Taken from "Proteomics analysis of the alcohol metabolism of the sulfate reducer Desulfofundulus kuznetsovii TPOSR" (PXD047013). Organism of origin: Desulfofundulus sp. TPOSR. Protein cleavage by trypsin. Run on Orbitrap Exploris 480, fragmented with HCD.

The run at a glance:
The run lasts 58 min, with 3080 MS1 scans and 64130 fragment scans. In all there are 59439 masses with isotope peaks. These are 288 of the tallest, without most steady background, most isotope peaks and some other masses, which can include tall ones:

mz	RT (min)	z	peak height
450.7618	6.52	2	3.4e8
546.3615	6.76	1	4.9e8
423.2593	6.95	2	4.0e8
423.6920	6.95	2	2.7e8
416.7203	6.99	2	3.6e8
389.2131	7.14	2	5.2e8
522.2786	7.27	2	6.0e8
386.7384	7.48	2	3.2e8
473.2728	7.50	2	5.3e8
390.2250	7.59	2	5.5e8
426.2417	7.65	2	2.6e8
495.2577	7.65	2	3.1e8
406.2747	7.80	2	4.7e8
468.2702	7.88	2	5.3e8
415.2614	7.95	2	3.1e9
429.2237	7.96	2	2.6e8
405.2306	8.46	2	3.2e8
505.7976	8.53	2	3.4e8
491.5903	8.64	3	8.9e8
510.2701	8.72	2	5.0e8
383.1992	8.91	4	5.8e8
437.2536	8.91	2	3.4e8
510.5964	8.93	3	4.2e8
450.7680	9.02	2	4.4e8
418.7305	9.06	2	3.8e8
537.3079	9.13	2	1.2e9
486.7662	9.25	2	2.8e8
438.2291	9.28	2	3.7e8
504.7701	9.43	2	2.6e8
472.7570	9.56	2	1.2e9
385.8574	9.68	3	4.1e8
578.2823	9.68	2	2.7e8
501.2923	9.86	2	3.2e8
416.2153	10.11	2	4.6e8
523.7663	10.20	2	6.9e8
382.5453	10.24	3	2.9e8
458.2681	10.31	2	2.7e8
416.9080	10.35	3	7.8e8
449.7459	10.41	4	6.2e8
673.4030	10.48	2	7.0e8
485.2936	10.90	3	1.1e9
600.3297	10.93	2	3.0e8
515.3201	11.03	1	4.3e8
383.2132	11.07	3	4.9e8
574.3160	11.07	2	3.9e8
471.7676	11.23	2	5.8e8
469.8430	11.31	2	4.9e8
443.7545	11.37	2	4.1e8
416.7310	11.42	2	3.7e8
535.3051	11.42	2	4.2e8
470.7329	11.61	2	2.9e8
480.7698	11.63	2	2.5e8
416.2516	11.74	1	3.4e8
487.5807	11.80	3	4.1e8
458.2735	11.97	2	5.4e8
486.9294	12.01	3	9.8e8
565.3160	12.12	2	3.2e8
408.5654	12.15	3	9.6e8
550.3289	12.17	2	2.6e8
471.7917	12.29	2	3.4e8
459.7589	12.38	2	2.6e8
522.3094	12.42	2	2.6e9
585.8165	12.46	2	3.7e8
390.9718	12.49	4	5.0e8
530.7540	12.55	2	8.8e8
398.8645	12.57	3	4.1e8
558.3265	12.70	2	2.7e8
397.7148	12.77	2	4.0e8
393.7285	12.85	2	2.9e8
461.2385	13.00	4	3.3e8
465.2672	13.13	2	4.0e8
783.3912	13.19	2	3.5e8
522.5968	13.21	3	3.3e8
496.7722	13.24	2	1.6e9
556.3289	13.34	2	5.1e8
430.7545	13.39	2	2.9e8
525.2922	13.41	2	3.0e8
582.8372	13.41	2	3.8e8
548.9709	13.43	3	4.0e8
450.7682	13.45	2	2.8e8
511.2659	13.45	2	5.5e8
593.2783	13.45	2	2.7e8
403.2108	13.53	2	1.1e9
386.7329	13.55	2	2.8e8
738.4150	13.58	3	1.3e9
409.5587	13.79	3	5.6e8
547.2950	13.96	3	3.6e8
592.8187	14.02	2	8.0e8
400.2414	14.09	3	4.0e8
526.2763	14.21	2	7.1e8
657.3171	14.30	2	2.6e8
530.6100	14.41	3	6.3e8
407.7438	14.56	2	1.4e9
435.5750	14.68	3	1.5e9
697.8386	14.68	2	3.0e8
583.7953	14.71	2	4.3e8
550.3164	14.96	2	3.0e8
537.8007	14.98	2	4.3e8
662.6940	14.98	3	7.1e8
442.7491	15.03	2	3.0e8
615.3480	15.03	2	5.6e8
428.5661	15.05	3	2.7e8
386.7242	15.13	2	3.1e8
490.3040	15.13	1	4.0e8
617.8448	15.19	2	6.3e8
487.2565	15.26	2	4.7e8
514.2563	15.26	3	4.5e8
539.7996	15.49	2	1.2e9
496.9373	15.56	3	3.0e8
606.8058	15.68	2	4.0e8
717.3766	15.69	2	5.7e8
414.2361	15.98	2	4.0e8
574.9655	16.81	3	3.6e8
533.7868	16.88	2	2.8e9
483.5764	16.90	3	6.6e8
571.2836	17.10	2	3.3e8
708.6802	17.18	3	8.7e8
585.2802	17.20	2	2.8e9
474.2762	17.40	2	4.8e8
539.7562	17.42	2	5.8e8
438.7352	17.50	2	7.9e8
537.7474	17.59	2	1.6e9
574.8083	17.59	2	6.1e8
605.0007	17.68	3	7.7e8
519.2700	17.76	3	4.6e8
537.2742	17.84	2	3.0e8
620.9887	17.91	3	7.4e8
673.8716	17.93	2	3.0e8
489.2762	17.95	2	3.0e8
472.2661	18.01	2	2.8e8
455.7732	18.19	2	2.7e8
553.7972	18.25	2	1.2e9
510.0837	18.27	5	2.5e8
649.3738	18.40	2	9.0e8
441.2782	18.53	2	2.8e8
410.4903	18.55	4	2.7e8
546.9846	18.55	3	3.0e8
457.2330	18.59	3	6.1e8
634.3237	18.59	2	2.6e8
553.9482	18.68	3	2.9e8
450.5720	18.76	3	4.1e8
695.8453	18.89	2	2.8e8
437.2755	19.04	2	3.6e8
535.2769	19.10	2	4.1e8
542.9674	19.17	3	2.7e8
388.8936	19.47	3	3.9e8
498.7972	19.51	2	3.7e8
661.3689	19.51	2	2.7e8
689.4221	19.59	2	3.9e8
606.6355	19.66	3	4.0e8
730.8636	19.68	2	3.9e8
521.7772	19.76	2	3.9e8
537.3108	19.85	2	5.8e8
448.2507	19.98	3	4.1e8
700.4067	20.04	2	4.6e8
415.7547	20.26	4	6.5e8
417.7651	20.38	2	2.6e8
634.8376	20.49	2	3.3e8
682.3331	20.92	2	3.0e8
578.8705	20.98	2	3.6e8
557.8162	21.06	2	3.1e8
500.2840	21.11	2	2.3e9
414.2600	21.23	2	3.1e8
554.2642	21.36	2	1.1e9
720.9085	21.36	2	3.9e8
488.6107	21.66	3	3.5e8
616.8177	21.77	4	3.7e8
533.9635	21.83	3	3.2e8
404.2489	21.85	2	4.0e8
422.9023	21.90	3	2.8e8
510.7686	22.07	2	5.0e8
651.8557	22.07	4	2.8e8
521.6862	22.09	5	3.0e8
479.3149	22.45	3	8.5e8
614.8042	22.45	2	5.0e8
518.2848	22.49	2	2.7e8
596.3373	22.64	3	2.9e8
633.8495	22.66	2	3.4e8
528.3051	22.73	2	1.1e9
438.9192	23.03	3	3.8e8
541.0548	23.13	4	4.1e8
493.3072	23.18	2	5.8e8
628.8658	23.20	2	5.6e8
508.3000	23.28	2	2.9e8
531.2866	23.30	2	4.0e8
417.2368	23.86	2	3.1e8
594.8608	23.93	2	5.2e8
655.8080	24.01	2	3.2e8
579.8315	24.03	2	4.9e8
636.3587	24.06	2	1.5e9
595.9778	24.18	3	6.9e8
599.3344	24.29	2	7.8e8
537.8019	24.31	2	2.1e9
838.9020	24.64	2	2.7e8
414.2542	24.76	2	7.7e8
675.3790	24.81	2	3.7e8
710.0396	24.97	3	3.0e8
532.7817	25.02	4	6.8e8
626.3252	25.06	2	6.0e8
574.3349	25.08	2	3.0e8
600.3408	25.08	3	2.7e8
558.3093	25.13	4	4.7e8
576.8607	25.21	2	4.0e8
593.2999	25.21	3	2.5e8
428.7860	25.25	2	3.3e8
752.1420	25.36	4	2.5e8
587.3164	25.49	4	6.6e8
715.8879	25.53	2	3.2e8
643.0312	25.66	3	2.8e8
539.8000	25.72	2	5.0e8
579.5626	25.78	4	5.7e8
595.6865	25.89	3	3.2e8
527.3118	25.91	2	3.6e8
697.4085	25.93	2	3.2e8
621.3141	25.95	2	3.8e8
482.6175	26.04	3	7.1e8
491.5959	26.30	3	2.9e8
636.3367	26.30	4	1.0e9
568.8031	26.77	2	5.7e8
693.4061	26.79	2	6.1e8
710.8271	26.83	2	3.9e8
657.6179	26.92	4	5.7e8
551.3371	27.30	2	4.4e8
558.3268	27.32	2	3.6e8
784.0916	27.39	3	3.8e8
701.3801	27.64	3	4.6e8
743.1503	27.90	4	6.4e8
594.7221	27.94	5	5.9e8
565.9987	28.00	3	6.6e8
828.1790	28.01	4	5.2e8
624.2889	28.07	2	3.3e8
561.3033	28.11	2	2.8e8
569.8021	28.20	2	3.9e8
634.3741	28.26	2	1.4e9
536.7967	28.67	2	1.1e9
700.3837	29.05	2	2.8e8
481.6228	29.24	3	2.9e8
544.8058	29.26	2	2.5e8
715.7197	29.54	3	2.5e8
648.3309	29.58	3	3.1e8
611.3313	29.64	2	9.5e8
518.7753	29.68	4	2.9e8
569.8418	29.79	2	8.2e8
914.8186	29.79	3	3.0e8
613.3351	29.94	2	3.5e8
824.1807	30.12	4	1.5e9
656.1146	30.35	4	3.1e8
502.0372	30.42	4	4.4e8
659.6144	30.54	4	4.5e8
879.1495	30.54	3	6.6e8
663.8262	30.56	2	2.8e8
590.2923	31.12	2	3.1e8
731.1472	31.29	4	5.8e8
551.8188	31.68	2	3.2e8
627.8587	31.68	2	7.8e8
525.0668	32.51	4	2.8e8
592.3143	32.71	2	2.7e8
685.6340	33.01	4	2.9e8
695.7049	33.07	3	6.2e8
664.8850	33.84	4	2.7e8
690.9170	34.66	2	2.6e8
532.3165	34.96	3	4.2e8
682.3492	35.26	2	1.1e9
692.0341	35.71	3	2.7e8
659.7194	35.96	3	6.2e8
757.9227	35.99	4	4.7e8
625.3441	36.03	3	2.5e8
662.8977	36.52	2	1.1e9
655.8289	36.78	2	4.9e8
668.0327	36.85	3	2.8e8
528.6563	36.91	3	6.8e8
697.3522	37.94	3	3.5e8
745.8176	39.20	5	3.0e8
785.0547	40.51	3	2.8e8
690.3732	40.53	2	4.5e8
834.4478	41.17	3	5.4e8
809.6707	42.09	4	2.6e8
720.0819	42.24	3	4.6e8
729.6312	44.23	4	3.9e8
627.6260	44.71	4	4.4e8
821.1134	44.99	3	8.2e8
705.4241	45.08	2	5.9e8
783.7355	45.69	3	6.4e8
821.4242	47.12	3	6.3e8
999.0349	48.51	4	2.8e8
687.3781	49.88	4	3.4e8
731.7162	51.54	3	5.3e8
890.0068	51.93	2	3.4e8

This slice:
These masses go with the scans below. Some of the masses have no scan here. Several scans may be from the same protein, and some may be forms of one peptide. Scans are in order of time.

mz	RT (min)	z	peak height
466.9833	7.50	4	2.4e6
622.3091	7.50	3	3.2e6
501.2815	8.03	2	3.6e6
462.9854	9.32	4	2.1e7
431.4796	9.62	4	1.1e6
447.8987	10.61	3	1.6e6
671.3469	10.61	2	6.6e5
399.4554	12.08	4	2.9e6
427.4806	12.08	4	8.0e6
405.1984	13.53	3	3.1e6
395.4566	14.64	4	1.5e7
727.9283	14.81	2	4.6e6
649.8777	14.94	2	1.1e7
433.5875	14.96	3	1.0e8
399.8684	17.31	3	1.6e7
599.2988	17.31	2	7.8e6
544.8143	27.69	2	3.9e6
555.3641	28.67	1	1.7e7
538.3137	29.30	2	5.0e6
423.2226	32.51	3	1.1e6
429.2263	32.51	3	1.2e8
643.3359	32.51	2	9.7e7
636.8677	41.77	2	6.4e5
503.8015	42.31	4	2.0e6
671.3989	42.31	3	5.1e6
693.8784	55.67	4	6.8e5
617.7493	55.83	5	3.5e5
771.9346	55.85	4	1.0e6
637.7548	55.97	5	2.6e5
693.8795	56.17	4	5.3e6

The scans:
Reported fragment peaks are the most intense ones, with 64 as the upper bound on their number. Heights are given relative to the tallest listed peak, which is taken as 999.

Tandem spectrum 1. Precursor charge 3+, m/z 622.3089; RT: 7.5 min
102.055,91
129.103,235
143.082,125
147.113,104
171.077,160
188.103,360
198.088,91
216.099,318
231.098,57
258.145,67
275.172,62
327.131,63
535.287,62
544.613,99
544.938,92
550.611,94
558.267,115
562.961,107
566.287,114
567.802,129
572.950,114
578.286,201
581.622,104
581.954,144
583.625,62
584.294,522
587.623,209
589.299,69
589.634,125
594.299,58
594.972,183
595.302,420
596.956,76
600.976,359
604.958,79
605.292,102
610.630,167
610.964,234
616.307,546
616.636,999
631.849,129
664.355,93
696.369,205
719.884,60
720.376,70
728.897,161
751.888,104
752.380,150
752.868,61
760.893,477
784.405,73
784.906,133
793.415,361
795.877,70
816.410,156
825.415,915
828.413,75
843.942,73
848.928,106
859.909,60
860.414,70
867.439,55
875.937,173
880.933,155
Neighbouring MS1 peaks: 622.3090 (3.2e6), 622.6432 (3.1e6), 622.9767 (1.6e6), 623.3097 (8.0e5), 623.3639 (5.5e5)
Putative IDs:
1. NTEEEKAKRDELM[Oxidation]QK (confidence 99%)
Protein: Formiminotetrahydrofolate cyclodeaminase (SAMN02745219_02209, A0A1M6I5P9, Desulfofundulus thermosubterraneus)
Peak labels: 616.64 precursor-NH3+++, 825.42 y13++, 616.31 precursor-H2O+++, 584.29 y14+++, 760.89 y12++, 793.42 y13-CH4SO++, 188.10 a2, 600.98 precursor-CH4SO+++, 216.10 b2, 129.10 y1-H2O, 696.37 y11++, 875.94 y14++, 728.90 y12-CH4SO++, 816.41 y13-H2O++, 752.38 y12-NH3++, 567.80 y9++, 631.85 y10++, 751.89 y12-H2O++, 147.11 y1, 550.61 y13+++, 102.06 immonium E, 198.09 b2-H2O, 843.94 y14-CH4SO++, 795.88 b13++, 860.41 b14++ M+1, 258.15 y2-NH3, 327.13 b3-H2O, 275.17 y2, 535.29 y4, 859.91 b14++, 231.10 TE internal

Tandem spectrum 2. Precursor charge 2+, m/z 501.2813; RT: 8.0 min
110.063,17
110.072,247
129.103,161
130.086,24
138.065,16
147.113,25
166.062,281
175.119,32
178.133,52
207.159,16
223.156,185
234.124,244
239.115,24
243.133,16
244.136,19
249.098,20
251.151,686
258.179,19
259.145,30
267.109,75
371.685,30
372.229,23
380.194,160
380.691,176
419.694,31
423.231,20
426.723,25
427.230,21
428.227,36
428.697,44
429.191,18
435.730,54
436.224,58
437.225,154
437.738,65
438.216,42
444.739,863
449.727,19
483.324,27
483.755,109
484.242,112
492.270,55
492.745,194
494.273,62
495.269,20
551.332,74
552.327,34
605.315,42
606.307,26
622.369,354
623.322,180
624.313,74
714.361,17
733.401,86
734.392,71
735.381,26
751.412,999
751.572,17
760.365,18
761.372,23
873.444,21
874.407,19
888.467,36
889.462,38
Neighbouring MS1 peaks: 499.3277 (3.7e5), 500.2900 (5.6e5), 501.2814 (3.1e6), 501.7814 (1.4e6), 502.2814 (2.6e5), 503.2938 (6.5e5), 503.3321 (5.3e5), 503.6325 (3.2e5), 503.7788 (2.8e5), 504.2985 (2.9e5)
Putative IDs:
1. LHEATFRK (confidence 99%)
Protein: FAD-dependent oxidoreductase (GFC01_14055, A0A6N7ITI2, Desulfofundulus thermobenzoicus)
Peak labels: 751.41 y6, 444.74 y7++, 251.15 b2, 622.37 y5, 110.07 immonium H, 223.16 a2, 129.10 y1-H2O, 380.19 b3, 733.40 y6-H2O, 267.11 HE internal, 551.33 y4, 734.39 y6-NH3, 436.22 y7-NH3++, 435.73 y7-H2O++, 889.46 y7 M+1, 428.23 b7++, 888.47 y7, 147.11 y1, 239.12 HE-CO internal, 130.09 y1-NH3, 249.10 HE-H2O internal

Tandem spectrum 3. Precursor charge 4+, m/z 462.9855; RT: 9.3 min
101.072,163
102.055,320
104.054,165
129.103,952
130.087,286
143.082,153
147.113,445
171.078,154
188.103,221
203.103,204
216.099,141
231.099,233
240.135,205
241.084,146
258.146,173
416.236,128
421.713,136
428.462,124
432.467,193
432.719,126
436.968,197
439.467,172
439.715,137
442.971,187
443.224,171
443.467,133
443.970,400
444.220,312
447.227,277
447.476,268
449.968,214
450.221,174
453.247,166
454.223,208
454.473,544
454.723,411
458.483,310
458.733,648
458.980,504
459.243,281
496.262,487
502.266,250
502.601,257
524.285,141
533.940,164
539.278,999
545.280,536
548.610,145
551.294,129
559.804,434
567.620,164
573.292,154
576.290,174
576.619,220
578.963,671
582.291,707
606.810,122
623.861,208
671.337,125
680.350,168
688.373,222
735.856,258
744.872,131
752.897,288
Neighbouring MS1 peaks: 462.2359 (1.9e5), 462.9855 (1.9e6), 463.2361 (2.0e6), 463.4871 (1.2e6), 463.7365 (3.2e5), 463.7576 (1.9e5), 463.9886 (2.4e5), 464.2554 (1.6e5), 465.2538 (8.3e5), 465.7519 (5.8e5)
Relative to scan 1, this peptide measures about 15.99 Da lighter. The peaks in common include that scan's b2 and y1. Shifted by that mass, divided by the ion's charge: that scan's y9++ to 559.80, y11++ to 688.37, y12++ to 752.90, y13+++ to 545.28, y14+++ to 578.96.
Putative IDs:
1. NTEEEKAKRDELMQK (confidence 99%)
Protein: Formiminotetrahydrofolate cyclodeaminase (SAMN02745219_02209, A0A1M6I5P9, Desulfofundulus thermosubterraneus)
Peak labels: 129.10 y1-H2O, 578.96 y14+++, 458.73 precursor-NH3++++, 545.28 y13+++, 458.98 precursor-NH3++++ M+1, 147.11 y1, 559.80 y9++, 102.06 immonium E, 458.48 precursor-H2O++++, 752.90 y12++, 130.09 y1-NH3, 502.60 y12+++ M+1, 502.27 y12+++, 688.37 y11++, 188.10 a2, 258.15 y2-NH3, 104.05 immonium M, 101.07 immonium Q, 524.29 y8++, 216.10 b2, 551.29 y9-NH3++, 416.24 y10+++

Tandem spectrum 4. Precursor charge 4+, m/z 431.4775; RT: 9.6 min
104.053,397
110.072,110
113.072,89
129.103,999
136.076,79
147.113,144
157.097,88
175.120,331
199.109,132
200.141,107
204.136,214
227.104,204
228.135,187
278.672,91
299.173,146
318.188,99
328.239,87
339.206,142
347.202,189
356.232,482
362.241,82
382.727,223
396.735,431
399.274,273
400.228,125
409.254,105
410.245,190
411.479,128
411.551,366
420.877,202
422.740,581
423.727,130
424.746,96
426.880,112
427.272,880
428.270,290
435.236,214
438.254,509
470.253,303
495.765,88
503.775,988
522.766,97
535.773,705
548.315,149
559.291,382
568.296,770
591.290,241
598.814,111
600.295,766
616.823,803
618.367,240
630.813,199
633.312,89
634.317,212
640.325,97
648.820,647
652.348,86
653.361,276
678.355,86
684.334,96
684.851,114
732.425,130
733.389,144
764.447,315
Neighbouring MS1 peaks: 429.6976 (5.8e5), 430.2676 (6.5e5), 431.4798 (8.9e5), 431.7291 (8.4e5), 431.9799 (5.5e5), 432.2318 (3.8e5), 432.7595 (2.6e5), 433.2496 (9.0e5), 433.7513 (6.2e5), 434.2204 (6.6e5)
Putative IDs:
1. KAGVAPEMM[Oxidation]VHRGPAR (confidence 95%)
Protein: Dihydroxy-acid dehydratase (ilvD, A0A6N7INU7, Desulfofundulus thermobenzoicus)
Peak labels: 503.78 y9-CH4SO++, 427.27 b5, 616.82 y11-CH4SO++, 568.30 y10-CH4SO++, 600.30 y10++, 535.77 y9++, 648.82 y11++, 438.25 y8-CH4SO++, 356.23 b4, 396.74 y7++, 104.05 immonium M, 175.12 y1, 470.25 y8++, 653.36 b7, 399.27 a5, 591.29 y10-H2O++, 410.25 b5-NH3, 347.20 y6++, 228.14 AGV internal, 299.17 AGVA internal, 339.21 b4-NH3, 400.23 y4, 110.07 immonium H, 200.14 b2, 409.25 b5-H2O, 684.33 y12++, 278.67 y5++

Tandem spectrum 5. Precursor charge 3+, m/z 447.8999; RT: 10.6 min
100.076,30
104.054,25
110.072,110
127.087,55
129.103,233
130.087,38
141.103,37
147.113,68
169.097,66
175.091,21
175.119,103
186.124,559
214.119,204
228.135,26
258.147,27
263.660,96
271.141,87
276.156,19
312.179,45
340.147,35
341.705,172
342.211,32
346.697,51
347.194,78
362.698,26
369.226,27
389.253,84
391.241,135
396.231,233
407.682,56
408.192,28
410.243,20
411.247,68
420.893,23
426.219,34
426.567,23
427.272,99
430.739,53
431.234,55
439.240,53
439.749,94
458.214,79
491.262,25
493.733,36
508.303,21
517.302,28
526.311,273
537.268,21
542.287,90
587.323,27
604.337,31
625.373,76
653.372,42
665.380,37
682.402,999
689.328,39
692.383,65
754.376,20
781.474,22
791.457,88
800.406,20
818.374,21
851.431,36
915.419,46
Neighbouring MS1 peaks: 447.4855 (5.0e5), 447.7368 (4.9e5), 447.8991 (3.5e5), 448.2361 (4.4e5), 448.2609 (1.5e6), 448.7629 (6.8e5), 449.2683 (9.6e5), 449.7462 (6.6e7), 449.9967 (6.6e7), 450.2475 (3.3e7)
Compared with scan 4, the neutral mass is about 381.20 Da lighter. Recurring here: that scan's b5, b7 and y1. Shifted by that mass, divided by the ion's charge: that scan's y11++ to 458.21 (y7++ here), y12++ to 493.73 (y8++ here).
Putative IDs:
1. KAGVAPEM[Oxidation]MVHR (confidence 95%)
Protein: Dihydroxy-acid dehydratase (ilvD, A0A6N7INU7, Desulfofundulus thermobenzoicus)
Peak labels: 110.07 immonium H, 175.12 y1, 427.27 b5, 542.29 y4, 458.21 y7++, 625.37 a7, 411.25 y3, 915.42 y7, 312.18 y2, 653.37 b7, 689.33 y5, 493.73 y8++, 104.05 immonium M, 426.57 precursor-CH4SO+++, 818.37 y6, 410.24 b5-NH3, 800.41 b8

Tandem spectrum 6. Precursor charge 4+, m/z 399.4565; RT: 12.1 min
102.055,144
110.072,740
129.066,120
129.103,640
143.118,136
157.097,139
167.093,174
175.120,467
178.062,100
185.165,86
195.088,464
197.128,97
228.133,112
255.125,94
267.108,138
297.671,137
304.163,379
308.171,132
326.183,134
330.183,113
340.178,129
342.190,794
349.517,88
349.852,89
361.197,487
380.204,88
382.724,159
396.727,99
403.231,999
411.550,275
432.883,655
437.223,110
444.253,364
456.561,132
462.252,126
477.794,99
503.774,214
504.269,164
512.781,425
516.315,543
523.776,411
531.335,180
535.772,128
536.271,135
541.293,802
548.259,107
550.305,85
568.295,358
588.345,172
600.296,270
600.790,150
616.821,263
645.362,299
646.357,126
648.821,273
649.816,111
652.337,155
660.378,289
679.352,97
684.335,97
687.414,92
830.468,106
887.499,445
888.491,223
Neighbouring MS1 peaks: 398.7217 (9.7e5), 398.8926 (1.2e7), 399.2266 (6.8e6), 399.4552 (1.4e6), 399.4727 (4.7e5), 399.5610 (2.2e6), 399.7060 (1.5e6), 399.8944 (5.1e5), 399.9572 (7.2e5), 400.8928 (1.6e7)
Compared with scan 4, this peptide measures about 128.08 Da lighter. Shared peaks include scan 4's y1, y7++, y9++, y10++, y11++ and y12++.
Putative IDs:
1. AGVAPEM[Oxidation]MVHRGPAR (confidence 90%)
2. AGVAPEMM[Oxidation]VHRGPAR (confidence 5%)
Protein: Dihydroxy-acid dehydratase (ilvD, A0A6N7INU7, Desulfofundulus thermobenzoicus)
Peak labels (first sequence): 110.07 immonium H, 432.88 y11+++, 175.12 y1, 568.30 y10-CH4SO++, 648.82 y11++, 600.30 y10++, 616.82 y11-CH4SO++, 503.77 y9-CH4SO++, 652.34 y12-CH4SO++, 102.06 immonium E, 536.27 y9++ M+1, 326.18 y3-NH3, 456.56 y12+++, 535.77 y9++, 462.25 y8++, 129.07 b2, 228.13 b3, 396.73 y7++, 684.34 y12++

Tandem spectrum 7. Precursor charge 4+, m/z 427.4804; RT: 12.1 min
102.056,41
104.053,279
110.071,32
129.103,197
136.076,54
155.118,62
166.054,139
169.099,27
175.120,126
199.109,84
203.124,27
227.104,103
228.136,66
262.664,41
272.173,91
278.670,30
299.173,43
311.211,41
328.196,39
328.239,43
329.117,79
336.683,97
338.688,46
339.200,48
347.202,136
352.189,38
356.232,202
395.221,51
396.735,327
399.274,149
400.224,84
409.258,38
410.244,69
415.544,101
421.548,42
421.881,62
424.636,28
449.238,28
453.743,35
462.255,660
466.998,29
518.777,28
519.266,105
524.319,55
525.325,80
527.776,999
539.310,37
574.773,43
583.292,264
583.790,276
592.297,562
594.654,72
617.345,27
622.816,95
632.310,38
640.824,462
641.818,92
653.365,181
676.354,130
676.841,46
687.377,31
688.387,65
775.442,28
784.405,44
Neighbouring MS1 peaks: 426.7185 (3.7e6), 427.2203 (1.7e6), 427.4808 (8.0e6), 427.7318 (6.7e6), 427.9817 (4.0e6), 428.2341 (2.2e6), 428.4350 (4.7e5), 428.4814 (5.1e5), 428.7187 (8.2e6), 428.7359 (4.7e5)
Relative to scan 4, the neutral mass is about 15.99 Da lighter. The peaks in common include that scan's b4, b7, y1, y5++, y6++ and y7++. Moved by the same mass, divided by the ion's charge: scan 4's y8++ to 462.26, y9++ to 527.78, y10++ to 592.30, y11++ to 640.82.
Putative IDs:
1. KAGVAPEMMVHRGPAR (confidence 99%)
Protein: Dihydroxy-acid dehydratase (ilvD, A0A6N7INU7, Desulfofundulus thermobenzoicus)
Peak labels: 527.78 y9++, 462.26 y8++, 592.30 y10++, 640.82 y11++, 396.74 y7++, 104.05 immonium M, 583.79 y10-H2O++ M+1, 583.29 y10-H2O++, 356.23 b4, 653.37 b7, 347.20 y6++, 175.12 y1, 519.27 y9-NH3++, 227.10 PE internal, 199.11 PE-CO internal, 410.24 b5-NH3, 228.14 AGV internal, 524.32 b6, 339.20 b4-NH3, 338.69 y6-NH3++, 784.41 b8, 299.17 AGVA internal, 102.06 immonium E, 262.66 b6++, 632.31 y11-NH3++, 409.26 b5-H2O, 352.19 y9+++, 539.31 y5-NH3, 453.74 y8-NH3++, 110.07 immonium H, 278.67 y5++, 775.44 y7-NH3, 169.10 AP internal

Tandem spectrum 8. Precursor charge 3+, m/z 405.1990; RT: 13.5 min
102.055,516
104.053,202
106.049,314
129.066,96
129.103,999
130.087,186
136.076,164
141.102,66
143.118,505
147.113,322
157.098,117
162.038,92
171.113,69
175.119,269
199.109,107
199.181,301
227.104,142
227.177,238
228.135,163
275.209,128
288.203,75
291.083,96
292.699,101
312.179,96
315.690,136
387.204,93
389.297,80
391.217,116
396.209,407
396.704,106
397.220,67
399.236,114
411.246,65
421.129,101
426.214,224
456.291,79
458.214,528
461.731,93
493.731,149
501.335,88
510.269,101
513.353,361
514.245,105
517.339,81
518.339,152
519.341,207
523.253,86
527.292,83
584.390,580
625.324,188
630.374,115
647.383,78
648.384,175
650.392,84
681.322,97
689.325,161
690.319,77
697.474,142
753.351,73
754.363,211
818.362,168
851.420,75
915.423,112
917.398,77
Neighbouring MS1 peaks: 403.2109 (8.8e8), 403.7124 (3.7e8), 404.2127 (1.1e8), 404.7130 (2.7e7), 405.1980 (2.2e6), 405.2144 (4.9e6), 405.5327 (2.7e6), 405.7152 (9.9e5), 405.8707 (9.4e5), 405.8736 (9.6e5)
Against scan 5, this peptide measures about 128.10 Da lighter. The peaks in common include that scan's y1, y2, y3, y5, y6, y7, y7++ and y8++.
Putative IDs:
1. AGVAPEMM[Oxidation]VHR (confidence 70%)
2. AGVAPEM[Oxidation]MVHR (confidence 25%)
Protein: Dihydroxy-acid dehydratase (ilvD, A0A6N7INU7, Desulfofundulus thermobenzoicus)
Peak labels (first sequence): 458.21 y7++, 102.06 immonium E, 175.12 y1, 426.21 y7-CH4SO++, 104.05 immonium M, 625.32 y5-CH4SO, 818.36 y6, 228.14 b3, 689.33 y5, 493.73 y8++, 915.42 y7, 312.18 y2, 129.07 b2, 461.73 y8-CH4SO++, 851.42 y7-CH4SO, 411.25 y3

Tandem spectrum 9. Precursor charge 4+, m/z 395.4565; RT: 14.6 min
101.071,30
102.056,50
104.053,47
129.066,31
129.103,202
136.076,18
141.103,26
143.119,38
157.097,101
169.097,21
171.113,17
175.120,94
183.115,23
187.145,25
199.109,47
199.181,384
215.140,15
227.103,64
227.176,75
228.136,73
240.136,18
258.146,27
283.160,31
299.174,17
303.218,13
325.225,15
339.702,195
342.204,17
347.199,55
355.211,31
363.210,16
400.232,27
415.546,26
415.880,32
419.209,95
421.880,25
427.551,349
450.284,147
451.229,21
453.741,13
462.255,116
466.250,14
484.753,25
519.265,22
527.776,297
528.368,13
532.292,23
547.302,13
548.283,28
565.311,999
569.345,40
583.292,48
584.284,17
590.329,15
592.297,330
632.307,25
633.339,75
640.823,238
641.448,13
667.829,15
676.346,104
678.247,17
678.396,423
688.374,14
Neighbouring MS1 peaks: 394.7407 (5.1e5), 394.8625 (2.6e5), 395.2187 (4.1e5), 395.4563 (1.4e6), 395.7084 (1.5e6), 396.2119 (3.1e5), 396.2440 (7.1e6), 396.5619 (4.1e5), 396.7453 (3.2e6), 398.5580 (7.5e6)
Relative to scan 6, the neutral mass is about 16.00 Da lighter. The peaks in common include that scan's b2, b3, y1 and y8++. Shifted by that mass, divided by the ion's charge: that scan's y9++ to 527.78, y10++ to 592.30, y11++ to 640.82, y11+++ to 427.55, y12++ to 676.35.
Putative IDs:
1. AGVAPEMMVHRGPAR (confidence 99%)
Protein: Dihydroxy-acid dehydratase (ilvD, A0A6N7INU7, Desulfofundulus thermobenzoicus)
Peak labels: 427.55 y11+++, 592.30 y10++, 527.78 y9++, 640.82 y11++, 462.26 y8++, 676.35 y12++, 175.12 y1, 228.14 b3, 347.20 y6++, 102.06 immonium E, 583.29 y10-H2O++, 104.05 immonium M, 129.07 b2, 101.07 a2, 400.23 y4, 632.31 y11-NH3++, 519.27 y9-NH3++, 451.23 y12+++, 299.17 b4, 667.83 y12-NH3++, 453.74 y8-NH3++

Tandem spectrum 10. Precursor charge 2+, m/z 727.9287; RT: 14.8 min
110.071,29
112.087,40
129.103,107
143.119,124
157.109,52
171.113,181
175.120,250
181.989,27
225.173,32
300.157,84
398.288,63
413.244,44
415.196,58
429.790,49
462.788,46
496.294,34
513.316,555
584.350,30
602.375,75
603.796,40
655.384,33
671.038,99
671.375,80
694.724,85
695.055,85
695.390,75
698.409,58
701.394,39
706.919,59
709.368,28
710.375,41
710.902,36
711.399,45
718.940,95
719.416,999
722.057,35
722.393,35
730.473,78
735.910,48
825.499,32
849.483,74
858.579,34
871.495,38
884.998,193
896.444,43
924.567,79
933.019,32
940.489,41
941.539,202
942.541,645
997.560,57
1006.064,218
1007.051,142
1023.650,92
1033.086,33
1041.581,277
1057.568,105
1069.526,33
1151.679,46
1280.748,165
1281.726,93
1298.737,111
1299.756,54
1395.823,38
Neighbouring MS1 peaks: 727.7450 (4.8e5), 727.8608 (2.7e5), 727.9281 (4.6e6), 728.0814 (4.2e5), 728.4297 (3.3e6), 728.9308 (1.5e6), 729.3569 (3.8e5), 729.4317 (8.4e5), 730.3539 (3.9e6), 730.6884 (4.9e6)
Putative IDs:
1. RLKDAAVAVVQER (confidence 99%)
Protein: Formiminotetrahydrofolate cyclodeaminase (SAMN02745219_02209, A0A1M6I5P9, Desulfofundulus thermosubterraneus)
Peak labels: 719.42 precursor-NH3++, 942.54 y9, 513.32 b4, 175.12 y1, 171.11 AV internal, 1280.75 b12, 143.12 AV-CO internal, 1298.74 y12, 1057.57 y10, 1281.73 y12-NH3, 1023.65 b10, 924.57 b9, 398.29 b3, 415.20 y3-NH3, 157.11 y1-H2O, 1151.68 b11, 462.79 b9++, 413.24 b8++, 112.09 immonium R-NH3, 701.39 y6, 871.50 y8, 496.29 b4-NH3, 655.38 b6, 825.50 b8, 584.35 b5

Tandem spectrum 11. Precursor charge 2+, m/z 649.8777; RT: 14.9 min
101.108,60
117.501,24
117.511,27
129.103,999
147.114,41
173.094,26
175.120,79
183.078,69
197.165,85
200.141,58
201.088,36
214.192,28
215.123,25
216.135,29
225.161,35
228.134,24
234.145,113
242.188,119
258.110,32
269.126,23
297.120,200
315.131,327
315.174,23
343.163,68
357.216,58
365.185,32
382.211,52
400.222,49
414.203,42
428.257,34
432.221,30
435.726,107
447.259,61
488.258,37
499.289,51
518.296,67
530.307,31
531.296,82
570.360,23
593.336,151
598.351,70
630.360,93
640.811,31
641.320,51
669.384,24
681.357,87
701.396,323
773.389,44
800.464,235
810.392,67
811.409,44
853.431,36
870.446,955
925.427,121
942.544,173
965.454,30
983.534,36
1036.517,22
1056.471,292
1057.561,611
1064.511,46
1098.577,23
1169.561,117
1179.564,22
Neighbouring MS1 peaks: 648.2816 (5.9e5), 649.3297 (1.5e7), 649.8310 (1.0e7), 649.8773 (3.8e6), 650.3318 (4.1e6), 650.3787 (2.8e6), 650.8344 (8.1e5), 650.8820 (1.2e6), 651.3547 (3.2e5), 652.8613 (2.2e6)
Against scan 10, the neutral mass is about 156.10 Da lighter. Shared peaks include that scan's y1, y6, y9 and y10. Shifted by that mass: that scan's b3 to 242.19 (b2 here), b4 to 357.22 (b3 here), b5 to 428.26 (b4 here), b6 to 499.29 (b5 here).
Putative IDs:
1. LKDAAVAVVQER (confidence 99%)
Protein: Formiminotetrahydrofolate cyclodeaminase (SAMN02745219_02209, A0A1M6I5P9, Desulfofundulus thermosubterraneus)
Peak labels: 1057.56 y10, 701.40 y6, 800.46 y7, 942.54 y9, 593.34 y11++, 242.19 b2, 630.36 y5, 531.30 y4, 175.12 y1, 598.35 b6, 101.11 immonium K, 357.22 b3, 499.29 b5, 225.16 b2-NH3, 428.26 b4, 258.11 DAA internal, 432.22 y3, 214.19 a2, 570.36 a6

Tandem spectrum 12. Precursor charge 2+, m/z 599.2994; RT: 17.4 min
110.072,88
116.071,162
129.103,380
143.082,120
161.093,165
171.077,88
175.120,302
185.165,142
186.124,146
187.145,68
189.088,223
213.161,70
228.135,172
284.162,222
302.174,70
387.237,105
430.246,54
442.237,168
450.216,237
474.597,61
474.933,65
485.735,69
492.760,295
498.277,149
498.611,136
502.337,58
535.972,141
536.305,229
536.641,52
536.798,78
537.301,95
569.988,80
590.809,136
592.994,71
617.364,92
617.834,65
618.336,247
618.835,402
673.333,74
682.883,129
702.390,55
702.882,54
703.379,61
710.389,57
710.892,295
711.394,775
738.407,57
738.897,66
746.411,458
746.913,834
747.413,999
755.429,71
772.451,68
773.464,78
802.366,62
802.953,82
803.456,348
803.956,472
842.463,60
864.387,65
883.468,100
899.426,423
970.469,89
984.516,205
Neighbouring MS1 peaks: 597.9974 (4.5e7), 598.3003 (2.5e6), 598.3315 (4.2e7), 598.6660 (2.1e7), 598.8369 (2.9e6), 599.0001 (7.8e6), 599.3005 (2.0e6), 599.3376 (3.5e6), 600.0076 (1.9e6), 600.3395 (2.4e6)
Against scan 9, this peptide measures about 381.21 Da lighter. The peaks in common include scan 9's b3 and y1. Moved by the same mass, divided by the ion's charge: scan 9's y11++ to 450.22 (y7++ here), y12++ to 485.74 (y8++ here).
Putative IDs:
1. AGVAPEMMVHR (confidence 90%)
Protein: Dihydroxy-acid dehydratase (ilvD, A0A6N7INU7, Desulfofundulus thermobenzoicus)
Peak labels: 899.43 y7, 175.12 y1, 450.22 y7++, 228.14 b3, 970.47 y8, 110.07 immonium H, 673.33 y5, 485.74 y8++, 802.37 y6

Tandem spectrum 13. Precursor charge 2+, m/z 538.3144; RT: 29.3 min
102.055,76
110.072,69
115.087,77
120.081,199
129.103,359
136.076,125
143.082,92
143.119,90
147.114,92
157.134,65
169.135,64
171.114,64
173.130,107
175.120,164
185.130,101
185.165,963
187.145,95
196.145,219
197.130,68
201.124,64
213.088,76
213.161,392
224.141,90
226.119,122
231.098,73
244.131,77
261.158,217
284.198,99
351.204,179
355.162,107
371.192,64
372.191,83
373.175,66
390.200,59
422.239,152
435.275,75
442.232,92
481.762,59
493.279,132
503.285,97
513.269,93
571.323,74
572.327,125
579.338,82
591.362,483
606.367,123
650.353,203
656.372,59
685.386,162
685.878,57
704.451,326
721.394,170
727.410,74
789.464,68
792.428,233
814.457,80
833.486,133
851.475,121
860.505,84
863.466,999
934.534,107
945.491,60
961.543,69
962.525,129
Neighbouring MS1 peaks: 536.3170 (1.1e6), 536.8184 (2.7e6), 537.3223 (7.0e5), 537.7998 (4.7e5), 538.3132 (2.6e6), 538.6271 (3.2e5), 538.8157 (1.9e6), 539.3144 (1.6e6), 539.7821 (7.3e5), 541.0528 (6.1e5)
Putative IDs:
1. LVAADIAAFGK (confidence 99%)
Protein: Formiminotetrahydrofolate cyclodeaminase (SAMN02745219_02209, A0A1M6I5P9, Desulfofundulus thermosubterraneus)
Peak labels: 863.47 y9, 185.17 a2, 213.16 b2, 129.10 y1-H2O, 792.43 y8, 120.08 immonium F, 351.20 y3, 721.39 y7, 422.24 y4, 493.28 y5, 962.53 y10, 606.37 y6, 185.13 IA internal, 284.20 b3, 147.11 y1, 143.08 AA internal, 143.12 VA-CO internal, 115.09 AA-CO internal, 157.13 IA-CO internal, 171.11 VA internal, 371.19 AADI internal, 481.76 y10++

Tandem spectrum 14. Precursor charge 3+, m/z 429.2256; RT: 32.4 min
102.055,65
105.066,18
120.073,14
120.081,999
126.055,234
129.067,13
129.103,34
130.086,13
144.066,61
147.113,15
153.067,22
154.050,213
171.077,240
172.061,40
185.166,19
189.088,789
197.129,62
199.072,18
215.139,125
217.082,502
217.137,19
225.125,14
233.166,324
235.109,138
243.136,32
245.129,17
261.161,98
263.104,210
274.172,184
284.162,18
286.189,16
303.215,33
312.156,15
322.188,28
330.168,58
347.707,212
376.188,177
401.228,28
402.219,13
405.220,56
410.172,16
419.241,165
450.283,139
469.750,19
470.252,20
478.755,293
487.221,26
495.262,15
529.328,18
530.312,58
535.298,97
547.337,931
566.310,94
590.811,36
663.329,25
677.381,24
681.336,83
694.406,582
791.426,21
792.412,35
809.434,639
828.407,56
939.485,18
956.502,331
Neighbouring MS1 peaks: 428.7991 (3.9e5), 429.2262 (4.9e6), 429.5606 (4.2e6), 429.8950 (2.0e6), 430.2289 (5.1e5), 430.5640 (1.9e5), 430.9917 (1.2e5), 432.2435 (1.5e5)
Putative IDs:
1. SEIFDFPFRK (confidence 99%)
Protein: Formiminotetrahydrofolate cyclodeaminase (SAMN02745219_02209, A0A1M6I5P9, Desulfofundulus thermosubterraneus)
Peak labels: 120.08 immonium F, 547.34 y4, 189.09 a2, 809.43 y6, 694.41 y5, 217.08 b2, 956.50 y7, 233.17 IF-CO internal, 478.76 y7++, 347.71 y5++, 263.10 FD internal, 274.17 y4++, 376.19 IFD internal, 450.28 y3, 235.11 FD-CO internal, 215.14 EI-CO internal, 261.16 IF internal, 535.30 y8++, 102.06 immonium E, 330.17 b3, 530.31 y4-NH3, 405.22 y6++, 590.81 y9-H2O++, 792.41 y6-NH3, 129.10 y1-H2O, 303.22 y2, 243.14 EI internal, 401.23 PFR internal, 677.38 y5-NH3, 791.43 y6-H2O, 470.25 y7-H2O++ M+1, 469.75 y7-H2O++, 199.07 b2-H2O, 529.33 y4-H2O, 245.13 FP internal, 410.17 FDF internal, 286.19 y2-NH3, 312.16 b3-H2O, 147.11 y1, 225.13 EI-H2O internal, 130.09 y1-NH3

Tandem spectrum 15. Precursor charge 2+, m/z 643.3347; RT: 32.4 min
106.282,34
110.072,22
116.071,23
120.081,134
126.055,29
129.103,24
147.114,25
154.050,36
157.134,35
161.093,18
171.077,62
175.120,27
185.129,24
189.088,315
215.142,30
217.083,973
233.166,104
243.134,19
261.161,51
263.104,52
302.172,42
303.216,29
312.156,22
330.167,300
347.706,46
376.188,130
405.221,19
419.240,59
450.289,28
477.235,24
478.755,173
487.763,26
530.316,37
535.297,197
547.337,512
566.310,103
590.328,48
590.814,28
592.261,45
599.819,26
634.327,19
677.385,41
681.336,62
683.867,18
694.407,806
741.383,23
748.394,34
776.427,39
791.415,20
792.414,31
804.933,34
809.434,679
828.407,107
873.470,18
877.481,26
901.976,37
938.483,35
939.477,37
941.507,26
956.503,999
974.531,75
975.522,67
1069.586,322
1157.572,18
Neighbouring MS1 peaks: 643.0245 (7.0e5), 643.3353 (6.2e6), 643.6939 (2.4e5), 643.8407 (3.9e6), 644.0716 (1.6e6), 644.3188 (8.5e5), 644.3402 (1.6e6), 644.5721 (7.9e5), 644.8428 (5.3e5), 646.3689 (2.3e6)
The same neutral mass as scan 14, at another charge and at about the same time. Recurring here: scan 14's y4, y5, y5++, y6, y6++, y7, y7++ and y8++.
Putative IDs:
1. SEIFDFPFRK (confidence 99%)
Protein: Formiminotetrahydrofolate cyclodeaminase (SAMN02745219_02209, A0A1M6I5P9, Desulfofundulus thermosubterraneus)
Peak labels: 956.50 y7, 217.08 b2, 694.41 y5, 809.43 y6, 547.34 y4, 1069.59 y8, 189.09 a2, 330.17 b3, 535.30 y8++, 478.76 y7++, 120.08 immonium F, 376.19 IFD internal, 233.17 IF-CO internal, 263.10 FD internal, 261.16 IF internal, 347.71 y5++, 592.26 b5, 302.17 a3, 677.39 y5-NH3, 939.48 y7-NH3, 530.32 y4-NH3, 938.48 y7-H2O, 792.41 y6-NH3, 215.14 EI-CO internal, 303.22 y2, 450.29 y3, 590.81 y9-H2O++, 599.82 y9++, 147.11 y1, 477.24 b4, 129.10 y1-H2O, 312.16 b3-H2O, 634.33 precursor-H2O++, 405.22 y6++, 243.13 EI internal

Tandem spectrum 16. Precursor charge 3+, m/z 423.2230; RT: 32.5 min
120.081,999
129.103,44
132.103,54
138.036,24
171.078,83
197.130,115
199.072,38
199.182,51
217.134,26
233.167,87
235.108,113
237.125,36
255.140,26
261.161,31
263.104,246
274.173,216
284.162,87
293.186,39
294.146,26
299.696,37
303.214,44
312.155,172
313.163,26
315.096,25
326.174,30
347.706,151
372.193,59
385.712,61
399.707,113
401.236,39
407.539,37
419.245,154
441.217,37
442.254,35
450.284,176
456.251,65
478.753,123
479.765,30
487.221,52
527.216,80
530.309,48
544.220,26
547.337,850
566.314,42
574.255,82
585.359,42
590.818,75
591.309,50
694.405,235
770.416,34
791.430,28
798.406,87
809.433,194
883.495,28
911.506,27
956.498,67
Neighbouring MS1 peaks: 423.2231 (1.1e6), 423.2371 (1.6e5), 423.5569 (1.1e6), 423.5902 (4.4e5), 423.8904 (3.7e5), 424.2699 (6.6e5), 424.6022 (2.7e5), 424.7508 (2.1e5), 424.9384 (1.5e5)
Compared with scan 15, this peptide measures about 18.01 Da lighter. The peaks in common include scan 15's y2, y3, y4, y5, y5++, y6, y7 and y7++. Shifted by that mass, divided by the ion's charge: that scan's b2 to 199.07, b3 to 312.16, b5 to 574.26, y9++ to 590.82.
Putative IDs:
1. SE[Dehydrated]IFDFPFRK (confidence 65%)
2. S[Dehydrated]EIFDFPFRK (confidence 20%)
Protein: Formiminotetrahydrofolate cyclodeaminase (SAMN02745219_02209, A0A1M6I5P9, Desulfofundulus thermosubterraneus)
Peak labels (first sequence): 120.08 immonium F, 547.34 y4, 263.10 FD internal, 694.41 y5, 274.17 y4++, 809.43 y6, 450.28 y3, 312.16 b3, 347.71 y5++, 478.75 y7++, 235.11 FD-CO internal, 233.17 IF-CO internal, 284.16 a3, 171.08 a2, 574.26 b5, 590.82 y9++, 956.50 y7, 372.19 E[Dehydrated]IF internal, 487.22 E[Dehydrated]IFD internal, 530.31 y4-NH3, 303.21 y2, 129.10 y1-H2O, 199.07 b2, 441.22 b4-H2O, 261.16 IF internal, 791.43 y6-H2O, 217.13 y3-NH3++, 294.15 b3-H2O

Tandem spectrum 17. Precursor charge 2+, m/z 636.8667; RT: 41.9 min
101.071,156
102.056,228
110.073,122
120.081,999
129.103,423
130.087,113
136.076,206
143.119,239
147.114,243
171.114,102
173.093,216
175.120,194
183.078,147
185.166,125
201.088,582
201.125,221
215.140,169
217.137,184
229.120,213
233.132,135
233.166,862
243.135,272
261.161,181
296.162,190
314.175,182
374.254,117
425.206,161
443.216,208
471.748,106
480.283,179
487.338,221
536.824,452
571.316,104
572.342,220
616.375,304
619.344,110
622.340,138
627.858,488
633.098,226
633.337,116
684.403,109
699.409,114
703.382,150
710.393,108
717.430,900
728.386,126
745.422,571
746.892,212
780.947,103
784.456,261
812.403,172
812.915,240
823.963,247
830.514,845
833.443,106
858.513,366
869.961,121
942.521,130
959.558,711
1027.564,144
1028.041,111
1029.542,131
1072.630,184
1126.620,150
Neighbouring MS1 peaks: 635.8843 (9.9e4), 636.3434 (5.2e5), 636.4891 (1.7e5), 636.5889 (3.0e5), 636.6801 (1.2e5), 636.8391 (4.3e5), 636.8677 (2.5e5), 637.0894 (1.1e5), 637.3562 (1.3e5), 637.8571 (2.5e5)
Putative IDs:
1. EALEITERLAK (confidence 99%)
Protein: Formiminotetrahydrofolate cyclodeaminase (SAMN02745219_02209, A0A1M6I5P9, Desulfofundulus thermosubterraneus)
Peak labels: 717.43 y6, 830.51 y7, 959.56 y8, 201.09 b2, 627.86 precursor-H2O++, 536.82 y9++, 129.10 y1-H2O, 616.38 y5, 243.14 LE internal, 147.11 y1, 102.06 a1, 487.34 y4, 201.13 y2-NH3, 572.34 y10++, 173.09 a2, 443.22 b4, 296.16 b3-H2O, 1072.63 y9, 314.18 b3, 480.28 y8++, 215.14 IT internal, 425.21 b4-H2O, 1126.62 b10, 183.08 b2-H2O, 942.52 y8-NH3, 699.41 y6-H2O, 130.09 y1-NH3, 471.75 b8++

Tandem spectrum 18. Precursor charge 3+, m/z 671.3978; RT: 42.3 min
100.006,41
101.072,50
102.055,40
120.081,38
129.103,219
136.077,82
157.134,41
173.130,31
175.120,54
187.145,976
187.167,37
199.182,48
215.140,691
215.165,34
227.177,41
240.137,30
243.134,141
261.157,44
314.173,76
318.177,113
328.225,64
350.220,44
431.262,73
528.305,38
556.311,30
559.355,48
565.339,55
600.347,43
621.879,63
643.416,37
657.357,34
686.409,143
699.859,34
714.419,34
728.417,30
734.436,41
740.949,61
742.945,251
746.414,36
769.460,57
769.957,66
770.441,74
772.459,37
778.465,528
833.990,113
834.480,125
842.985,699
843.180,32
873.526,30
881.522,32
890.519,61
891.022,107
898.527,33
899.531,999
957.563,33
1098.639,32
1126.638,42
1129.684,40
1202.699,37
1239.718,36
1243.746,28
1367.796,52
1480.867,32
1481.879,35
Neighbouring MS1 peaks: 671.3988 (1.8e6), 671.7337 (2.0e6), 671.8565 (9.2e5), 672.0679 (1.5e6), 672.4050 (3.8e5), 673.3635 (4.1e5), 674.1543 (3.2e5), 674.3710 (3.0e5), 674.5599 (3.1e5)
Putative IDs:
1. TLLEALEITERLAKIGNK (confidence 99%)
Protein: Formiminotetrahydrofolate cyclodeaminase (SAMN02745219_02209, A0A1M6I5P9, Desulfofundulus thermosubterraneus)
Peak labels: 899.53 y16++, 187.15 a2, 842.99 y15++, 215.14 b2, 778.47 y14++, 742.95 y13++, 129.10 y1-H2O, 686.41 y12++, 243.13 LE internal, 834.48 y15-NH3++, 833.99 y15-H2O++, 318.18 y3, 891.02 y16-NH3++, 314.17 LEA internal, 770.44 b7, 431.26 y4, 769.96 y14-NH3++, 328.23 b3, 621.88 y11++, 890.52 y16-H2O++, 769.46 y14-H2O++, 565.34 y10++, 559.36 y5, 199.18 LL-CO internal, 261.16 y2, 734.44 y13-NH3++, 227.18 LL internal, 102.06 immonium E, 1129.68 y10, 528.31 b5

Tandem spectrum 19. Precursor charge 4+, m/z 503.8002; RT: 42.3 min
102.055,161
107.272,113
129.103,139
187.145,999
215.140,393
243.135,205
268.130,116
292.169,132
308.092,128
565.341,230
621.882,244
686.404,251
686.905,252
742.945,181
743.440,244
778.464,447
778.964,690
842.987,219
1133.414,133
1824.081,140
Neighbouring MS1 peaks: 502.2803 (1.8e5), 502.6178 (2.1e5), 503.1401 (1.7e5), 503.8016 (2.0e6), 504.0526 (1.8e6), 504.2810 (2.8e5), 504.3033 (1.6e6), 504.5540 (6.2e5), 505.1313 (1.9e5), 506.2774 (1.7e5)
Same neutral mass as scan 18, at another charge and at about the same time. Shared peaks include that scan's b2, y10++, y11++, y12++, y13++, y14++ and y15++.
Putative IDs:
1. TLLEALEITERLAKIGNK (confidence 90%)
Protein: Formiminotetrahydrofolate cyclodeaminase (SAMN02745219_02209, A0A1M6I5P9, Desulfofundulus thermosubterraneus)
Peak labels: 187.15 a2, 778.96 y14++ M+1, 778.46 y14++, 215.14 b2, 686.91 y12++ M+1, 686.40 y12++, 621.88 y11++, 743.44 y13++ M+1, 565.34 y10++, 842.99 y15++, 243.14 LE internal, 742.95 y13++, 102.06 immonium E, 129.10 y1-H2O

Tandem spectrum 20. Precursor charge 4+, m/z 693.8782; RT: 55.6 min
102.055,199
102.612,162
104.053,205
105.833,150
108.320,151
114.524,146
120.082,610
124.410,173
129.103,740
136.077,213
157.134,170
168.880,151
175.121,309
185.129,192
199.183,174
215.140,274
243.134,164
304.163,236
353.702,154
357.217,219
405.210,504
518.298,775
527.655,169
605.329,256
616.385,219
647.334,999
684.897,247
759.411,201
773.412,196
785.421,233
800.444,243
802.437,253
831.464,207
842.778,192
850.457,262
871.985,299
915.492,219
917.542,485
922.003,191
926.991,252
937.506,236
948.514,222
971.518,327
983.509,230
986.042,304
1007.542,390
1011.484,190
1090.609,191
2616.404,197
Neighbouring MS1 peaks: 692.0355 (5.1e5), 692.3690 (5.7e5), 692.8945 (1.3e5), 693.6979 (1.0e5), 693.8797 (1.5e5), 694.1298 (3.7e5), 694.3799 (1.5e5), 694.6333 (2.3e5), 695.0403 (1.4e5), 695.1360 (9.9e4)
Putative IDs:
1. ALKTATDTPMEVARTLLEALEITER (confidence 90%)
Protein: Formiminotetrahydrofolate cyclodeaminase (SAMN02745219_02209, A0A1M6I5P9, Desulfofundulus thermosubterraneus)
Peak labels: 647.33 y5, 518.30 y4, 405.21 y3, 971.52 b18++, 175.12 y1, 986.04 y17++, 871.99 y15++, 850.46 b16++, 802.44 b8, 304.16 y2, 937.51 y16++, 831.46 y7, 104.05 immonium M, 102.06 immonium E, 185.13 b2, 157.13 a2

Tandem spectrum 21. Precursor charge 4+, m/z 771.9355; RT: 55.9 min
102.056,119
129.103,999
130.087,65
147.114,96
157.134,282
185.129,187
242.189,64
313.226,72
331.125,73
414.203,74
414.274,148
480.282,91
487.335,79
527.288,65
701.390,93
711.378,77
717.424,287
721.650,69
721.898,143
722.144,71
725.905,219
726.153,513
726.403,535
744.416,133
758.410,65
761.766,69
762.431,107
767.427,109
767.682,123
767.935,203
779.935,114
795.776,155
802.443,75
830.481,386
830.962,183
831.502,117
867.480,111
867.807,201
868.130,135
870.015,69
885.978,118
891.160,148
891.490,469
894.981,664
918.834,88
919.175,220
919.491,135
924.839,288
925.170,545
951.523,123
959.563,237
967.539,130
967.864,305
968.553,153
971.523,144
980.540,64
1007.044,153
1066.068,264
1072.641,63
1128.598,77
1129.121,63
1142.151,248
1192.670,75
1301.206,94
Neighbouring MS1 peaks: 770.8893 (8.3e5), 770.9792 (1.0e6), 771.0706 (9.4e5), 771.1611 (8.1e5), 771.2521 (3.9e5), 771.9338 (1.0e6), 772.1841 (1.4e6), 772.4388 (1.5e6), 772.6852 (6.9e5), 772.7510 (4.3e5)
Against scan 20, the neutral mass is about 312.23 Da heavier. Recurring here: scan 20's b2, b8 and b18++. Shifted by that mass, divided by the ion's charge: scan 20's y3 to 717.42 (y6 here), y5 to 959.56 (y8 here), y17++ to 1142.15 (y20++ here).
Putative IDs:
1. ALKTATDTPMEVARTLLEALEITERLAK (confidence 90%)
Protein: Formiminotetrahydrofolate cyclodeaminase (SAMN02745219_02209, A0A1M6I5P9, Desulfofundulus thermosubterraneus)
Peak labels: 129.10 y1-H2O, 925.17 y25+++ M+1, 726.40 y26++++ M+2, 726.15 y26++++ M+1, 924.84 y25+++, 717.42 y6, 157.13 a2, 1142.15 y20++, 959.56 y8, 919.18 b25+++ M+1, 725.91 y26++++, 767.94 precursor-NH3++++ M+1, 867.81 y23+++ M+1, 185.13 b2, 1007.04 b19++, 414.27 b4, 891.16 y24+++, 971.52 b18++, 967.54 y26+++, 767.68 precursor-NH3++++, 102.06 immonium E, 867.48 y23+++, 767.43 precursor-H2O++++, 147.11 y1, 701.39 b7, 480.28 y8++, 918.83 b25+++, 487.34 y4, 802.44 b8, 1192.67 y21++, 313.23 b3, 761.77 y20+++, 870.02 y15-NH3++, 130.09 y1-NH3, 1072.64 y9

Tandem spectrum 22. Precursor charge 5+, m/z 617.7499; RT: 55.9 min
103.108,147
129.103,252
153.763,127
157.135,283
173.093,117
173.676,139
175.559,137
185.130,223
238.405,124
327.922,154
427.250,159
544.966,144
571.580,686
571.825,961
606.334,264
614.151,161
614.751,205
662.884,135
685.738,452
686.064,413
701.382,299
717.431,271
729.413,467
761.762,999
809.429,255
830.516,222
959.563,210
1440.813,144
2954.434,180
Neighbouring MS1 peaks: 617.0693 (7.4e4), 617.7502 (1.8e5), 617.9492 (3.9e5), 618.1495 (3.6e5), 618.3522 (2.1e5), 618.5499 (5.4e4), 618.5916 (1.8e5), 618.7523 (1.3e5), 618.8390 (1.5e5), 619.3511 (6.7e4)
The same neutral mass as scan 21, in a different charge state and at about the same time. Recurring here: that scan's b2, b7, y6, y8 and y20+++.
Putative IDs:
1. ALKTATDTPMEVARTLLEALEITERLAK (confidence 90%)
Protein: Formiminotetrahydrofolate cyclodeaminase (SAMN02745219_02209, A0A1M6I5P9, Desulfofundulus thermosubterraneus)
Peak labels: 761.76 y20+++, 729.41 y19+++, 685.74 y18+++, 701.38 b7, 157.14 a2, 717.43 y6, 129.10 y1-H2O, 185.13 b2, 830.52 y7, 959.56 y8, 614.15 precursor-H2O^5, 173.09 TA internal

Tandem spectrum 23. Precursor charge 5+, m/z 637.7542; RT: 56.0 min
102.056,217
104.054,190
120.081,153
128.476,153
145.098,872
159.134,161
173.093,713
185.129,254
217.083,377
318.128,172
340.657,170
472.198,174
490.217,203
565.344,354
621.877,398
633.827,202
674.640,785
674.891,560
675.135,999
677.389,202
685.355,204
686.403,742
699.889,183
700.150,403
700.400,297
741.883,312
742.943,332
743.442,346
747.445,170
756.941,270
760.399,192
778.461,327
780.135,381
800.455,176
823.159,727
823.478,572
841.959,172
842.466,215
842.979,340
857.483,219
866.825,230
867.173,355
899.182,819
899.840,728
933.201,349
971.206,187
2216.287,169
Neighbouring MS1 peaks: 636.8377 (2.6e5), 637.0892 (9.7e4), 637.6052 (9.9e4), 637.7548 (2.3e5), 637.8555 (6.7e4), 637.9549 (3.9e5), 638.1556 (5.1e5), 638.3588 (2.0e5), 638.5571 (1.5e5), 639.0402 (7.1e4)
Compared with scan 19, the neutral mass is about 1172.56 Da heavier. Recurring here: scan 19's y10++, y11++, y12++, y13++, y14++ and y15++.
Putative IDs:
1. TATDTPMEVARTLLEALEITERLAKIGNK (confidence 90%)
Protein: Formiminotetrahydrofolate cyclodeaminase (SAMN02745219_02209, A0A1M6I5P9, Desulfofundulus thermosubterraneus)
Peak labels: 145.10 a2, 899.18 y24+++, 686.40 y12++, 823.16 y22+++, 173.09 b2, 621.88 y11++, 780.14 y21+++, 217.08 TD internal, 565.34 y10++, 743.44 y13++ M+1, 842.98 y15++, 742.94 y13++, 778.46 y14++, 741.88 b14-H2O++, 185.13 AL internal, 866.83 y23+++, 102.06 immonium E, 685.36 b13-H2O++, 490.22 b5, 677.39 y12-H2O++, 104.05 immonium M, 971.21 y26+++, 472.20 b5-H2O

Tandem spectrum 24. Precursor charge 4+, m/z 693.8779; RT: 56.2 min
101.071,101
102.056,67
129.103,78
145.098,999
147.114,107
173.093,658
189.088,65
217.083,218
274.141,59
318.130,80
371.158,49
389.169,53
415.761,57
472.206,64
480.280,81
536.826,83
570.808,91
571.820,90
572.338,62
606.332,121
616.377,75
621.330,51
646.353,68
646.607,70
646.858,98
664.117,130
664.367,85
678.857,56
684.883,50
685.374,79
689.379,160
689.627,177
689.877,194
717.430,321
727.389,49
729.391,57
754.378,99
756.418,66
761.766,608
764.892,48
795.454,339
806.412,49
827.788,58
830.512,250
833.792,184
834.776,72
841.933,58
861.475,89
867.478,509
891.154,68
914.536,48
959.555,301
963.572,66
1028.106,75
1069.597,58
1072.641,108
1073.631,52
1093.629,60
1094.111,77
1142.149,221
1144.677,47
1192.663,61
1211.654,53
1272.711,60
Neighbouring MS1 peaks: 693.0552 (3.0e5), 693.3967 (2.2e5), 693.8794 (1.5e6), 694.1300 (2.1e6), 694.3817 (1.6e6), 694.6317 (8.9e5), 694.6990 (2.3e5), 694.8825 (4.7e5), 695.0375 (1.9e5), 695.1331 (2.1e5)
Against scan 21, the neutral mass is about 312.23 Da lighter. Shared peaks include that scan's y8, y8++, y9, y20++, y20+++, y21++, y23+++ and y24+++. Moved by the same mass: that scan's b7 to 389.17 (b4 here).
Putative IDs:
1. TATDTPMEVARTLLEALEITERLAK (confidence 99%)
Protein: Formiminotetrahydrofolate cyclodeaminase (SAMN02745219_02209, A0A1M6I5P9, Desulfofundulus thermosubterraneus)
Peak labels: 145.10 a2, 173.09 b2, 761.77 y20+++, 867.48 y23+++, 795.45 y21+++, 717.43 y6, 959.56 y8, 830.51 y7, 1142.15 y20++, 217.08 TD internal, 689.88 precursor-NH3++++ M+1, 833.79 y22+++, 689.63 precursor-NH3++++, 689.38 precursor-H2O++++, 1072.64 y9, 147.11 y1, 536.83 y9++, 480.28 y8++, 318.13 TDT internal, 129.10 y1-H2O, 1028.11 y18++, 616.38 y5, 891.15 y24+++, 102.06 immonium E, 963.57 y17++, 189.09 TD-CO internal, 472.21 b5-H2O, 572.34 y10++, 1192.66 y21++, 1272.71 y11, 1093.63 y19++, 274.14 b3, 841.93 b16-H2O++, 415.76 y7++, 389.17 b4, 684.88 y12-NH3++, 371.16 b4-H2O, 806.41 b15-H2O++

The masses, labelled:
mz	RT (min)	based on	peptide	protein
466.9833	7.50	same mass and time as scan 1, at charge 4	NTEEEKAKRDELM[Oxidation]QK	Formiminotetrahydrofolate cyclodeaminase (A0A1M6I5P9)
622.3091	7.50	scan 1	NTEEEKAKRDELM[Oxidation]QK	Formiminotetrahydrofolate cyclodeaminase (A0A1M6I5P9)
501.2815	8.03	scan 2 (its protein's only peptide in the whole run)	LHEATFRK	FAD-dependent oxidoreductase (A0A6N7ITI2) (rests on one peptide)
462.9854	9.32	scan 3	NTEEEKAKRDELMQK	Formiminotetrahydrofolate cyclodeaminase (A0A1M6I5P9)
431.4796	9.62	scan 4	KAGVAPEMM[Oxidation]VHRGPAR	ilvD
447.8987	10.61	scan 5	KAGVAPEM[Oxidation]MVHR	ilvD
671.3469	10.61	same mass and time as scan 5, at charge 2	KAGVAPEM[Oxidation]MVHR	ilvD
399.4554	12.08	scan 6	AGVAPEM[Oxidation]MVHRGPAR (site uncertain)	ilvD
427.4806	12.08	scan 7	KAGVAPEMMVHRGPAR	ilvD
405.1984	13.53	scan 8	AGVAPEMM[Oxidation]VHR (site uncertain)	ilvD
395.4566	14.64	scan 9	AGVAPEMMVHRGPAR	ilvD
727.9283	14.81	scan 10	RLKDAAVAVVQER	Formiminotetrahydrofolate cyclodeaminase (A0A1M6I5P9)
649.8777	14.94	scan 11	LKDAAVAVVQER	Formiminotetrahydrofolate cyclodeaminase (A0A1M6I5P9)
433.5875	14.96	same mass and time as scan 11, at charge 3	LKDAAVAVVQER	Formiminotetrahydrofolate cyclodeaminase (A0A1M6I5P9)
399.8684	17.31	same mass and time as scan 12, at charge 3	AGVAPEMMVHR	ilvD
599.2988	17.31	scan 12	AGVAPEMMVHR	ilvD
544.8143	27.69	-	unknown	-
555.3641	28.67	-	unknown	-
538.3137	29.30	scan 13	LVAADIAAFGK	Formiminotetrahydrofolate cyclodeaminase (A0A1M6I5P9)
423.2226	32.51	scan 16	SE[Dehydrated]IFDFPFRK (site uncertain)	Formiminotetrahydrofolate cyclodeaminase (A0A1M6I5P9)
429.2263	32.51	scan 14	SEIFDFPFRK	Formiminotetrahydrofolate cyclodeaminase (A0A1M6I5P9)
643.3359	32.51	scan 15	SEIFDFPFRK	Formiminotetrahydrofolate cyclodeaminase (A0A1M6I5P9)
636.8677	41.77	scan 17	EALEITERLAK	Formiminotetrahydrofolate cyclodeaminase (A0A1M6I5P9)
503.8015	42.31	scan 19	TLLEALEITERLAKIGNK	Formiminotetrahydrofolate cyclodeaminase (A0A1M6I5P9)
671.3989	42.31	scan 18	TLLEALEITERLAKIGNK	Formiminotetrahydrofolate cyclodeaminase (A0A1M6I5P9)
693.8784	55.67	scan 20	ALKTATDTPMEVARTLLEALEITER	Formiminotetrahydrofolate cyclodeaminase (A0A1M6I5P9)
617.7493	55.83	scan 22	ALKTATDTPMEVARTLLEALEITERLAK	Formiminotetrahydrofolate cyclodeaminase (A0A1M6I5P9)
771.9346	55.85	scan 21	ALKTATDTPMEVARTLLEALEITERLAK	Formiminotetrahydrofolate cyclodeaminase (A0A1M6I5P9)
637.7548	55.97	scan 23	TATDTPMEVARTLLEALEITERLAKIGNK	Formiminotetrahydrofolate cyclodeaminase (A0A1M6I5P9)
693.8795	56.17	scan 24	TATDTPMEVARTLLEALEITERLAK	Formiminotetrahydrofolate cyclodeaminase (A0A1M6I5P9)

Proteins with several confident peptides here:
- Scans 1, 3, 10, 11, 13, 14, 15, 16, 17, 18, 19, 20, 21, 22, 23 and 24: 11 peptides of Formiminotetrahydrofolate cyclodeaminase (SAMN02745219_02209, A0A1M6I5P9, Desulfofundulus thermosubterraneus). These scans cover residues 2-11, 77-87, 97-143 and 196-208 of its 210 residues.
- Scans 4, 5, 6, 7, 8, 9 and 12: 4 peptides of Dihydroxy-acid dehydratase (ilvD, A0A6N7INU7, Desulfofundulus thermobenzoicus). These scans cover residues 389-404 of its 552 residues.